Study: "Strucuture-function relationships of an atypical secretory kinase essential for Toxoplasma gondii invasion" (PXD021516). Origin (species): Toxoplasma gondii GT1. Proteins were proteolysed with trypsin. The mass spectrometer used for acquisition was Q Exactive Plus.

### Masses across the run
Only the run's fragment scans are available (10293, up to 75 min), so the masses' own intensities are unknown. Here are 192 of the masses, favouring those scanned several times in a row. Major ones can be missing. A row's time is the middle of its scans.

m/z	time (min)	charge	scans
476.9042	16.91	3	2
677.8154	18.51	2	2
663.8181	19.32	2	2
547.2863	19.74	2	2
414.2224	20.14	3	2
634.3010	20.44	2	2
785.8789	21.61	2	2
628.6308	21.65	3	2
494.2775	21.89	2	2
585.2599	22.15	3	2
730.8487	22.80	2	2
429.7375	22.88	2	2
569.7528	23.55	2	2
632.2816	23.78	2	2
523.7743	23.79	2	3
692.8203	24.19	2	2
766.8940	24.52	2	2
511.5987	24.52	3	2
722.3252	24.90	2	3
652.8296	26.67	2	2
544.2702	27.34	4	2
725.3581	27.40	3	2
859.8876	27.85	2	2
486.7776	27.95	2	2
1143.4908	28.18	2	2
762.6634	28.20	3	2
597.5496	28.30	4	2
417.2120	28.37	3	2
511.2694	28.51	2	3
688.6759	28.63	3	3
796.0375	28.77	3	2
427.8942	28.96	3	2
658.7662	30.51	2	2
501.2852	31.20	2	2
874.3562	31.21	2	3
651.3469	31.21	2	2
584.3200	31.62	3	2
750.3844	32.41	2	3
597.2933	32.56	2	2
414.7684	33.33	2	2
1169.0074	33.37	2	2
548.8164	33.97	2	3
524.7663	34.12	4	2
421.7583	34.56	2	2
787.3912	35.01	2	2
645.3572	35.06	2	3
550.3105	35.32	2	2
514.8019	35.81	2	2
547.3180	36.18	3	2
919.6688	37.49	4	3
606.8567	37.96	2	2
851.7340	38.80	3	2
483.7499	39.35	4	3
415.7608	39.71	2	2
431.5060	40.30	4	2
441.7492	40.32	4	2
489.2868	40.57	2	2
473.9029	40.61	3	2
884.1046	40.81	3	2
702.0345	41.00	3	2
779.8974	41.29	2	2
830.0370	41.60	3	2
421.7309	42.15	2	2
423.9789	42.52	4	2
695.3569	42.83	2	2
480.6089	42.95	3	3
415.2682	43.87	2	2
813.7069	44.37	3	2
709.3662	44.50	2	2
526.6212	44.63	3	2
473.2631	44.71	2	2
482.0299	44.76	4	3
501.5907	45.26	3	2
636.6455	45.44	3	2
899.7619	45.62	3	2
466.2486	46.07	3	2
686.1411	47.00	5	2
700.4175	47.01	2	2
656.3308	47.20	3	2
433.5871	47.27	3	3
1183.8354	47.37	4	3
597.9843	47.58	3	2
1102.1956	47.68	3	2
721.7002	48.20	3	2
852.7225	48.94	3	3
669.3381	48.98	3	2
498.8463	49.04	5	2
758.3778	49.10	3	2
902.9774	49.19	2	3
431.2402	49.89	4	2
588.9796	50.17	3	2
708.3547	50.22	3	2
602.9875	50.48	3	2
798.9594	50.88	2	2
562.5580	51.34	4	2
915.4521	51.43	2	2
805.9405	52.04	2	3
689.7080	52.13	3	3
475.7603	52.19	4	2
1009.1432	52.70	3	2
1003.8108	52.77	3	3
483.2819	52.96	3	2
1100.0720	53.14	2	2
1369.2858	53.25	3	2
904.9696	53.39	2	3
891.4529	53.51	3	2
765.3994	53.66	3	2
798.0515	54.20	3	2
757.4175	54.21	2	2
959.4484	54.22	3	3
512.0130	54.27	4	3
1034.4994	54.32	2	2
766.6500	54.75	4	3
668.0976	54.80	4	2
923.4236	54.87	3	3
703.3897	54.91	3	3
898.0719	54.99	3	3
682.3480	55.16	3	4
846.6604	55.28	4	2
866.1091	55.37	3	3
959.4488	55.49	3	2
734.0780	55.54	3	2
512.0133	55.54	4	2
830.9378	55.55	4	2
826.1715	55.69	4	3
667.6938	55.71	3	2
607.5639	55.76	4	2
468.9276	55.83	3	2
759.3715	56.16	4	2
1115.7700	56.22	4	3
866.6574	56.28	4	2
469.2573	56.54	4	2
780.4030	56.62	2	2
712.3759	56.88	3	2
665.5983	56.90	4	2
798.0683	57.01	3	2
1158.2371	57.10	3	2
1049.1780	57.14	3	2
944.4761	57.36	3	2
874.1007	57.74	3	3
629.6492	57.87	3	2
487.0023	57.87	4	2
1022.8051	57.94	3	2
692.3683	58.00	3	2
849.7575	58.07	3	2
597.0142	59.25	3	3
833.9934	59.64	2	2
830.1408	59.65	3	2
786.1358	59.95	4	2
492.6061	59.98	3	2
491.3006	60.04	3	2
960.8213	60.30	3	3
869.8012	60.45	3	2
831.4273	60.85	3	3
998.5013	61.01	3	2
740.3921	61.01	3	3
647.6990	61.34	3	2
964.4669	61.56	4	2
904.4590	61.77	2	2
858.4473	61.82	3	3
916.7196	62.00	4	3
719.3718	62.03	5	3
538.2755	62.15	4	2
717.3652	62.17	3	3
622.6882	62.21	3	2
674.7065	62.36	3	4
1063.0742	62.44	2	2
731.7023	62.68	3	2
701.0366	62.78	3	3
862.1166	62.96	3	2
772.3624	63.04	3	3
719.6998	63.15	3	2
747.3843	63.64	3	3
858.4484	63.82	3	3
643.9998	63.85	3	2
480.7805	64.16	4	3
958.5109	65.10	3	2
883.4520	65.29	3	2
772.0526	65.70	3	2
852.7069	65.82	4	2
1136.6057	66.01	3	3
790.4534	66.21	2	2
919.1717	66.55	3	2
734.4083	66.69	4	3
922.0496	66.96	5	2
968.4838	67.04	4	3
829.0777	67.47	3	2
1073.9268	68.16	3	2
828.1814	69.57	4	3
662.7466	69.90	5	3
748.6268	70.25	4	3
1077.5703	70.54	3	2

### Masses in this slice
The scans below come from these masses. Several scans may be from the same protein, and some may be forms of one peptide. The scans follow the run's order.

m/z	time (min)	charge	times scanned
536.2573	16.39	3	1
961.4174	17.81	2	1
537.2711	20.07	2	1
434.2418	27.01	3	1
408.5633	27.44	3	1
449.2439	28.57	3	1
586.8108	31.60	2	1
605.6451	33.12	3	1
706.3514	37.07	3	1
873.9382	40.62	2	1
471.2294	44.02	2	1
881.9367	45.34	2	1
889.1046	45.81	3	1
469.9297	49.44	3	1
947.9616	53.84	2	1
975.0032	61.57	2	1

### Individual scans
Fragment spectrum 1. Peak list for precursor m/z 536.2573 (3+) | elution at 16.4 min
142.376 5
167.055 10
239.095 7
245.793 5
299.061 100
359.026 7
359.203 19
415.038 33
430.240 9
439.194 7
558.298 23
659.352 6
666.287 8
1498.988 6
Match: AEHAEAGPNATQAPSR (prob. 90%)
Assignments: y3 (359.203) | y4 (430.240) | y5 (558.298) | y6 (659.352) | b7 (666.287) | b9^2 (439.194)

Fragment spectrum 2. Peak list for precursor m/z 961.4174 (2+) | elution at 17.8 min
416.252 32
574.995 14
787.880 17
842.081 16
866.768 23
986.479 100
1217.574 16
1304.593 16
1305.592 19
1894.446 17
Match: AGEDSASSSGSPPDSSSPATK (prob. 60%)
Assignments: y4 (416.252) | y10 (986.479) | y13 (1217.574) | y14 (1304.593) | y14 13C (1305.592)

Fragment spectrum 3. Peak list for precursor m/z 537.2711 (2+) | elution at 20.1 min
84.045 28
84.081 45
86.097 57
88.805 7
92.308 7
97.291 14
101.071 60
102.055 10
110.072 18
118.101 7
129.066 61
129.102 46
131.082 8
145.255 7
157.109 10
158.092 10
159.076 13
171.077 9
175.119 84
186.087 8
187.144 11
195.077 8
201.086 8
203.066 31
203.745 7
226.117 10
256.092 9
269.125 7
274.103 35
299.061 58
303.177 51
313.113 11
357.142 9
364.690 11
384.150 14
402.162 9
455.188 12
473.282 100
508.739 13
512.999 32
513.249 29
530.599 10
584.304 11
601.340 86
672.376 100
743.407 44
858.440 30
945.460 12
Match: GASDAAQGIGAR (prob. 99%)
Assignments: y1 (175.119) | y3 (303.177) | y5 (473.282) | y6 (601.340) | y7 (672.376) | y9 (858.440) | b2 (129.066) | b5 (402.162) | y1-H2O (157.109) | y1-NH3 (158.092) | b4-H2O (313.113) | b5-H2O (384.150) | b6-H2O (455.188) | a2 (101.071) | AS-CO internal (131.082) | AS internal (159.076) | QG internal (186.087) | SD internal (203.066) | ASD-H2O internal (256.092) | ASD internal (274.103) | imm. Q-NH3 (84.045) | imm. L/I (86.097)

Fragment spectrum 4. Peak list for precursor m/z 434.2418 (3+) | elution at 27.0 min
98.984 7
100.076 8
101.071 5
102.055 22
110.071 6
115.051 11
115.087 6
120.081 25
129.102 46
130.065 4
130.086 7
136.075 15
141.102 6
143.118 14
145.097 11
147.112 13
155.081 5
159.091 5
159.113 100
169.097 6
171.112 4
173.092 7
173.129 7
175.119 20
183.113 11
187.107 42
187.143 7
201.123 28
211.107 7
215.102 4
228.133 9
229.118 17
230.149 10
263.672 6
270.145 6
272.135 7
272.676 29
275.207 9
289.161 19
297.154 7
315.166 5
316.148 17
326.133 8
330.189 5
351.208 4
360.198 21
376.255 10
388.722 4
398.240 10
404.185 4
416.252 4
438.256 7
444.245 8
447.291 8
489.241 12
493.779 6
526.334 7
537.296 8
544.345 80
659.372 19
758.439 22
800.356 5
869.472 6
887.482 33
Match: GGISVEVDPATKK (prob. 99%)
Assignments: y1 (147.112) | y2 (275.207) | y3 (376.255) | y4 (447.291) | y5 (544.345) | y5^2 (272.676) | y6 (659.372) | y6^2 (330.189) | y7 (758.439) | y8 (887.482) | y8^2 (444.245) | y9^2 (493.779) | y10^2 (537.296) | b2 (115.051) | b3 (228.133) | b4 (315.166) | y1-H2O (129.102) | y1-NH3 (130.086) | y5-H2O (526.334) | y5-H2O^2 (263.672) | y8-H2O (869.472) | b4-H2O (297.154) | PAT internal (270.145) | SVE internal (316.148) | PATK internal (398.240) | imm. E (102.055)

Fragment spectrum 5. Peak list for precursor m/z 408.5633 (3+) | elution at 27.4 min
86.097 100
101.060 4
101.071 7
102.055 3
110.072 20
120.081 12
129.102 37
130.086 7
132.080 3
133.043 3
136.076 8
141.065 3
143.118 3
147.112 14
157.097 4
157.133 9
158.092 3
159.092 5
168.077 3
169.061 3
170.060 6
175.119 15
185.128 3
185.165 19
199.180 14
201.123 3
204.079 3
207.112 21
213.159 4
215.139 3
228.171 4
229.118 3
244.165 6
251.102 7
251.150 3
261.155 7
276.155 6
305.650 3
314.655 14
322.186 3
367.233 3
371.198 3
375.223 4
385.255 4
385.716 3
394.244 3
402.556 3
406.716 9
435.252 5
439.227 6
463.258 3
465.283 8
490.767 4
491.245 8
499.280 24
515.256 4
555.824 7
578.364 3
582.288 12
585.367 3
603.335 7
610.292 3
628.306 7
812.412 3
Match: QGLIAIHTENK (prob. 99%)
Assignments: y1 (147.112) | y2 (261.155) | y4 (491.245) | y5 (628.306) | y5^2 (314.655) | y6^2 (371.198) | y7^2 (406.716) | y8^2 (463.258) | y1-H2O (129.102) | y1-NH3 (130.086) | y5-H2O (610.292) | y5-H2O^2 (305.650) | b2-H2O (168.077) | b2-NH3 (169.061) | b4-H2O (394.244) | b5-H2O (465.283) | b6-H2O (578.364) | a1 (101.071) | a2 (158.092) | p-H2O^3 (402.556) | IA-CO internal (157.133) | IA internal (185.128) | IH internal (251.150) | AIH internal (322.186) | imm. L/I (86.097) | imm. E (102.055) | imm. H (110.072)

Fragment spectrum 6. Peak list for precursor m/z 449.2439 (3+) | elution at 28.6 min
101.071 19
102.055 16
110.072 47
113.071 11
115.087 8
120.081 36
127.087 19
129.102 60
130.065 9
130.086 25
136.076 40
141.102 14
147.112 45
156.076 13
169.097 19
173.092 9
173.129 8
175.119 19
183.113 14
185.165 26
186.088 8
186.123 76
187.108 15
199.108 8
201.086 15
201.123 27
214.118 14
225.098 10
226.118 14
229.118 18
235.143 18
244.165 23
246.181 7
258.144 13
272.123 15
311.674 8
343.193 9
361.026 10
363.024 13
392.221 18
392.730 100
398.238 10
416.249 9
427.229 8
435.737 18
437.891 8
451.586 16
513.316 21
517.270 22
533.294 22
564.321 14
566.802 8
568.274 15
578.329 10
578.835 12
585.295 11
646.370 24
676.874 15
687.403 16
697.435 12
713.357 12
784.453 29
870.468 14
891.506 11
Match: NVVYSHLGTVEK (prob. 99%)
Assignments: y1 (147.112) | y5 (533.294) | y6 (646.370) | y7^2 (392.221) | y8 (870.468) | y8^2 (435.737) | y9^2 (517.270) | y10^2 (566.802) | b2 (214.118) | y1-H2O (129.102) | y1-NH3 (130.086) | y2-H2O (258.144) | y8-NH3^2 (427.229) | a2 (186.123) | imm. E (102.055) | imm. H (110.072) | imm. Y (136.076)

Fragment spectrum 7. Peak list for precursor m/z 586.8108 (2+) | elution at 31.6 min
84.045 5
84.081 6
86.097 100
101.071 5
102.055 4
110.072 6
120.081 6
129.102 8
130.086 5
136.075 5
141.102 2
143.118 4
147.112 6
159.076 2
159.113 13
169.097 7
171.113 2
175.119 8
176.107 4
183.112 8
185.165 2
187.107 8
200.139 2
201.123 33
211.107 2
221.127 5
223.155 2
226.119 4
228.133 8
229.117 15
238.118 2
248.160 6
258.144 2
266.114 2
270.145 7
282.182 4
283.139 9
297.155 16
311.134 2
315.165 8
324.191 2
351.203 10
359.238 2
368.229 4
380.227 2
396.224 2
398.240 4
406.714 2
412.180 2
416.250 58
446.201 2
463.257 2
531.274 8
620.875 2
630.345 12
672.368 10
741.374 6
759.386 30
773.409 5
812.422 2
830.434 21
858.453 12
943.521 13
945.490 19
Compared with scan 4, the neutral mass is about 128.10 Da lighter. The peaks in common include that scan's b3, b4 and y1. Shifted by that mass: scan 4's y3 to 248.160 (y2 here), y5 to 416.250 (y4 here), y6 to 531.274 (y5 here), y7 to 630.345 (y6 here), y8 to 759.386 (y7 here).
Match: GGISVEVDPATK (prob. 99%)
Assignments: y1 (147.112) | y2 (248.160) | y4 (416.250) | y5 (531.274) | y6 (630.345) | y7 (759.386) | y8 (858.453) | y9 (945.490) | b3 (228.133) | b4 (315.165) | y1-H2O (129.102) | y1-NH3 (130.086) | y4-H2O (398.240) | y7-H2O (741.374) | b4-H2O (297.155) | b5-H2O (396.224) | a3 (200.139) | PA-CO internal (141.102) | GI-CO internal (143.118) | SV-CO internal (159.113) | PA internal (169.097) | GI internal (171.113) | IS-H2O internal (183.112) | SV internal (187.107) | IS internal (201.123) | VE-H2O internal (211.107) | VE internal (229.117) | GIS internal (258.144) | PAT internal (270.145) | imm. E-H2O (84.045) | imm. K-NH3 (84.081) | imm. L/I (86.097) | imm. E (102.055)

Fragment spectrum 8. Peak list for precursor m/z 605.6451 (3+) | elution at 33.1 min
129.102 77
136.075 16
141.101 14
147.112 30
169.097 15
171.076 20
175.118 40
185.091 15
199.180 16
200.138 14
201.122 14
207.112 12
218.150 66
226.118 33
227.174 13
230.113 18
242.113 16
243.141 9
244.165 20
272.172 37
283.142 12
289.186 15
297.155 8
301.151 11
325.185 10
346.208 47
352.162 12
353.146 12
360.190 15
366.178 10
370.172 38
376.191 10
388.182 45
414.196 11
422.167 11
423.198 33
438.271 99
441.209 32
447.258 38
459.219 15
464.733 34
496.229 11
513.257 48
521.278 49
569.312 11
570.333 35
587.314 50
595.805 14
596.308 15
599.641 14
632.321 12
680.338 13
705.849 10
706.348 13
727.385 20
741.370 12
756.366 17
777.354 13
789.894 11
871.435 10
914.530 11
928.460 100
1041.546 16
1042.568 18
Match: QTGC(cam)TILLGGSTIHNSR (prob. 99%)
Assignments: y1 (175.118) | y3 (376.191) | y4 (513.257) | y6 (727.385) | y8 (871.435) | y9 (928.460) | y9^2 (464.733) | y10 (1041.546) | y10^2 (521.278) | b2 (230.113) | y4-NH3 (496.229) | y11-NH3^2 (569.312) | b7-H2O (756.366) | p-H2O^3 (599.641)

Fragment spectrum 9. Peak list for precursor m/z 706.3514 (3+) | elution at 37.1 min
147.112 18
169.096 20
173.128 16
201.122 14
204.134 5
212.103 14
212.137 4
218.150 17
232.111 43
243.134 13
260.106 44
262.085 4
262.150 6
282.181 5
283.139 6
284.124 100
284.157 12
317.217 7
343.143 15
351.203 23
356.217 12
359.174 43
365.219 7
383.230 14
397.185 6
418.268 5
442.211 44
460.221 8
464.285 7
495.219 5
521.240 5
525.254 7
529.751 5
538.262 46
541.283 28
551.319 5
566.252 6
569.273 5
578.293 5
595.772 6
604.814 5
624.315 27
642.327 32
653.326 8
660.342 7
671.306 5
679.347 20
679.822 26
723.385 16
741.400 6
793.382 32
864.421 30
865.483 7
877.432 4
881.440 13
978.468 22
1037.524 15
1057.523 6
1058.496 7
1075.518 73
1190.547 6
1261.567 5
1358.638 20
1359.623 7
Match: C(cam)VVTVTVPADPNANTC(cam)TVAK (prob. 99%)
Assignments: y1 (147.112) | y2 (218.150) | y3 (317.217) | y4 (418.268) | y5 (578.293) | y6 (679.347) | y7 (793.382) | y8 (864.421) | y9 (978.468) | y10 (1075.518) | y10^2 (538.262) | y11 (1190.547) | y11^2 (595.772) | y12 (1261.567) | y13 (1358.638) | y13^2 (679.822) | b2 (260.106) | b3 (359.174) | b4 (460.221) | b6 (660.342) | y2-NH3 (201.122) | y10-H2O (1057.523) | y10-NH3 (1058.496) | y10-NH3^2 (529.751) | y13-NH3^2 (671.306) | b4-H2O (442.211) | b5-H2O (541.283) | b6-H2O (642.327) | b7-H2O (741.400) | a2 (232.111) | PA internal (169.096) | PN internal (212.103) | TC(cam) internal (262.085) | PNA internal (283.139) | PAD internal (284.124) | PNAN internal (397.185) | PADPN internal (495.219) | PADPNA internal (566.252)

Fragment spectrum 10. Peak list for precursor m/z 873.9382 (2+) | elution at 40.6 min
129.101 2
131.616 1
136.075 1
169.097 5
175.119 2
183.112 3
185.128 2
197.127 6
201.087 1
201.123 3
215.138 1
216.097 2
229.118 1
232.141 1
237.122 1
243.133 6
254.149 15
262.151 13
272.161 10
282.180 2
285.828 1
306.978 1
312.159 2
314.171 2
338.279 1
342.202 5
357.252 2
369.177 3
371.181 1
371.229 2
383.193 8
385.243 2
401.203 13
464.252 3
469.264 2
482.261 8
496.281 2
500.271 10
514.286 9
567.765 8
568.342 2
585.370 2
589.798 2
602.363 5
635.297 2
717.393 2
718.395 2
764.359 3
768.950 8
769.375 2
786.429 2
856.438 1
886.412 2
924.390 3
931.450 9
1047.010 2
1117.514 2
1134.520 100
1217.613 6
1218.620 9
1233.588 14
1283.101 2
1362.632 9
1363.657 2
Match: LSALEVPLC(cam)SSQAESR (prob. 99%)
Assignments: y1 (175.119) | y2 (262.151) | y7 (764.359) | y8 (924.390) | y10 (1134.520) | y10^2 (567.765) | y11 (1233.588) | y12 (1362.632) | b2 (201.123) | b3 (272.161) | b4 (385.243) | b5 (514.286) | b2-H2O (183.112) | b3-H2O (254.149) | b5-H2O (496.281) | a4 (357.252) | AL internal (185.128) | VP internal (197.127) | AE internal (201.087) | LE-CO internal (215.138) | SQ internal (216.097) | EV internal (229.118) | LE internal (243.133) | ALE internal (314.171) | LEV internal (342.202) | SALE internal (401.203)

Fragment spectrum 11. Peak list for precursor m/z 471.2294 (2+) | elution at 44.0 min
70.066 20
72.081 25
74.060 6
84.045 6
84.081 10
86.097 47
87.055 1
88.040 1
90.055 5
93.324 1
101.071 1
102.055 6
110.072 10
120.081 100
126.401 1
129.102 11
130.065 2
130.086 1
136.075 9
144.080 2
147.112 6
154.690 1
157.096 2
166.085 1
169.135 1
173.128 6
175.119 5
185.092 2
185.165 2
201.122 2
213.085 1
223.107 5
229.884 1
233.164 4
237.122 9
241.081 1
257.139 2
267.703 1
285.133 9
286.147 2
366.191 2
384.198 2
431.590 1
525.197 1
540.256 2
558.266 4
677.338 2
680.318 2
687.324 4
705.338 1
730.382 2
Match: HFVSSFFA (prob. 99%)
Assignments: y1 (90.055) | y2 (237.122) | b2 (285.133) | b3 (384.198) | b5 (558.266) | b6 (705.338) | b3-H2O (366.191) | b5-H2O (540.256) | b6-H2O (687.324) | a2 (257.139) | a6 (677.338) | imm. V (72.081) | imm. H (110.072) | imm. F (120.081)

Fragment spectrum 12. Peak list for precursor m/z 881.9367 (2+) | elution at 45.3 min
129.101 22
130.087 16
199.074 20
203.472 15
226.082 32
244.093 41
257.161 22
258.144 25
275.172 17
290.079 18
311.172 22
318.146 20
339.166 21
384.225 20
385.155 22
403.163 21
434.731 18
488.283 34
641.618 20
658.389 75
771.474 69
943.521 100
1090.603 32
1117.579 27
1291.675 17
Match: ENLDSNFGDLGLNVQK (prob. 99%)
Assignments: y2 (275.172) | y4 (488.283) | y6 (658.389) | y7 (771.474) | y9 (943.521) | y12 (1291.675) | b2 (244.093) | y1-H2O (129.101) | y1-NH3 (130.087) | y2-H2O (257.161) | y2-NH3 (258.144) | b2-H2O (226.082) | b3-H2O (339.166) | GLNV internal (384.225)

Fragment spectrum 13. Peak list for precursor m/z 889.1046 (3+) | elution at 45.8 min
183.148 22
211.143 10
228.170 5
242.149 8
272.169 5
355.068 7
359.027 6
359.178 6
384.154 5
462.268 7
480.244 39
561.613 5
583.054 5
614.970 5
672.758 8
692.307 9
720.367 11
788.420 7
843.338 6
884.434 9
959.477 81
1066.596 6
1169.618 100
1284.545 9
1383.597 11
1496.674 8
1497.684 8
Match: KVSFSC(cam)GTDMGNVLPLPGDNNTITK (prob. 90%)
Assignments: y9 (959.477) | y9^2 (480.244) | y11 (1169.618) | b2 (228.170) | b4 (462.268) | b12 (1284.545) | b13 (1383.597) | b13^2 (692.307) | b14 (1496.674) | b2-NH3 (211.143) | PGDN internal (384.154) | b14 13C (1497.684)

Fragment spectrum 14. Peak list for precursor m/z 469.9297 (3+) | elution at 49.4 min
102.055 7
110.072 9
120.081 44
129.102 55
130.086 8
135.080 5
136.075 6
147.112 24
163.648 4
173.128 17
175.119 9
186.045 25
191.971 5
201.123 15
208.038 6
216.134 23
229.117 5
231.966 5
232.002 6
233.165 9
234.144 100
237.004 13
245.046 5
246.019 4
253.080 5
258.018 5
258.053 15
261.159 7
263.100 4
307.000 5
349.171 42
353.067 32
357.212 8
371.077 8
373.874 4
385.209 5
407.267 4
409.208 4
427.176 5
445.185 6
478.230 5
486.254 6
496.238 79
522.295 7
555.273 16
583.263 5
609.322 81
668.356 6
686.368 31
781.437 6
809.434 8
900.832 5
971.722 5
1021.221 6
Match: LKDLESILFDSK (prob. 99%)
Assignments: y1 (147.112) | y2 (234.144) | y3 (349.171) | y4 (496.238) | y5 (609.322) | y7 (809.434) | b3 (357.212) | b6 (686.368) | y1-H2O (129.102) | y1-NH3 (130.086) | y2-H2O (216.134) | y4-H2O (478.230) | b6-H2O (668.356) | b7-H2O (781.437) | SI-CO internal (173.128) | SI internal (201.123) | DL internal (229.117) | LF-CO internal (233.165) | LF internal (261.159) | FD internal (263.100) | KDLE internal (486.254) | imm. E (102.055) | imm. F (120.081)

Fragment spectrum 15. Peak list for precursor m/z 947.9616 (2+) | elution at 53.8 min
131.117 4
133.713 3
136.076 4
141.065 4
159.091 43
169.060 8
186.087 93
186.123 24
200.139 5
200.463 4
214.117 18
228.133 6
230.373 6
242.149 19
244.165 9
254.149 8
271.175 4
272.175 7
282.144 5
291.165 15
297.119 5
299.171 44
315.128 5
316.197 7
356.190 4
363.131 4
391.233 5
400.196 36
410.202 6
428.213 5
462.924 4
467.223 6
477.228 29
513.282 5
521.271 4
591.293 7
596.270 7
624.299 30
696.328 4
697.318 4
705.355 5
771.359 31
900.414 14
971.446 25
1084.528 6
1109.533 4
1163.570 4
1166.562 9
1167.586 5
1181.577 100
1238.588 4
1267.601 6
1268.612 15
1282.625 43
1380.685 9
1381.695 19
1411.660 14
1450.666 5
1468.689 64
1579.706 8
Match: ANLQGETPLAEFFGEGSK (prob. 99%)
Assignments: y3 (291.165) | y5 (477.228) | y6 (624.299) | y7 (771.359) | y8 (900.414) | y9 (971.446) | y10 (1084.528) | y11 (1181.577) | y11^2 (591.293) | y12 (1282.625) | y13 (1411.660) | y14 (1468.689) | b2 (186.087) | b3 (299.171) | y11-H2O (1163.570) | y14-H2O (1450.666) | y15-NH3 (1579.706) | b2-NH3 (169.060) | b3-NH3 (282.144) | b4-NH3 (410.202) | b5-NH3 (467.223) | b6-NH3 (596.270) | b7-H2O (696.328) | b7-NH3 (697.318) | a3 (271.175) | NL-CO internal (200.139) | NL internal (228.133) | LQ internal (242.149) | QGE-H2O internal (297.119) | QGE internal (315.128) | NLQ internal (356.190) | LQGE internal (428.213) | PLAEFF internal (705.355)

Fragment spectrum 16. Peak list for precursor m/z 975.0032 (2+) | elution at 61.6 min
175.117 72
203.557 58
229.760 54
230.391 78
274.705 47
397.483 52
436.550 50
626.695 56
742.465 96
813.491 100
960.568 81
Match: TLGSC(cam)NNELFAPLLMLR (prob. 90%)
Assignments: y1 (175.117) | y6 (742.465) | y7 (813.491) | y8 (960.568)

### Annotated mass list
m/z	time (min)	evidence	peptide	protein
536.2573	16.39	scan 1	AEHAEAGPNATQAPSR	Peptidase, M28 family protein (S7W5H3)
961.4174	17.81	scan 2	AGEDSASSSGSPPDSSSPATK (uncertain)	Peptidase, M28 family protein (S7W5H3), if the peptide is right
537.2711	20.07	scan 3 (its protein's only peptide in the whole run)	GASDAAQGIGAR	DNA replication licensing factor MCM2 (S7W5U3) (rests on one peptide)
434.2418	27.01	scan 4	GGISVEVDPATKK	SAG-related sequence SRS52A (S7UMK1)
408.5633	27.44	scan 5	QGLIAIHTENK	CAAX prenyl protease (S7ULH4)
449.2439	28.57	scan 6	NVVYSHLGTVEK	Peptidase, M28 family protein (S7W5H3)
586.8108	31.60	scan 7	GGISVEVDPATK	SAG-related sequence SRS52A (S7UMK1)
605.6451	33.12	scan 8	QTGC(cam)TILLGGSTIHNSR	Sec1 family protein (A0A125YXG6)
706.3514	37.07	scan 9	C(cam)VVTVTVPADPNANTC(cam)TVAK	SAG-related sequence SRS52A (S7UMK1)
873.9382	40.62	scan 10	LSALEVPLC(cam)SSQAESR	Peptidase, M28 family protein (S7W5H3)
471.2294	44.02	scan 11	HFVSSFFA	Holocytochrome c-type synthase (A0A125YRJ3)
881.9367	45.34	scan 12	ENLDSNFGDLGLNVQK	Sec1 family protein (A0A125YXG6)
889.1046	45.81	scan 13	KVSFSC(cam)GTDMGNVLPLPGDNNTITK	SAG-related sequence SRS52A (S7UMK1)
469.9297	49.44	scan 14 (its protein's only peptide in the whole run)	LKDLESILFDSK	Dense-granule antigen DG32 (A0A125YI16) (rests on one peptide)
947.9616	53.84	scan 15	ANLQGETPLAEFFGEGSK	SAG-related sequence SRS52A (S7UMK1)
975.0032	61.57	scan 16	TLGSC(cam)NNELFAPLLMLR	Peptidase, M28 family protein (S7W5H3)

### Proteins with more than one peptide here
- Scans 1, 6, 10 and 16: 4 peptides of Peptidase, M28 family protein (TGGT1_225850, S7W5H3). These scans cover residues 23-38, 103-119, 242-257 and 496-507 of its 1555 residues. Scan 2 may belong here too.
- Scans 4, 7, 9, 13 and 15: 5 peptides of SAG-related sequence SRS52A (TGGT1_315320, S7UMK1). These scans cover residues 52-88, 93-110 and 173-192 of its 329 residues.
- Scans 8 and 12: 2 peptides of Sec1 family protein (TGGT1_271060, A0A125YXG6). These scans cover residues 334-349 and 595-611 of its 648 residues.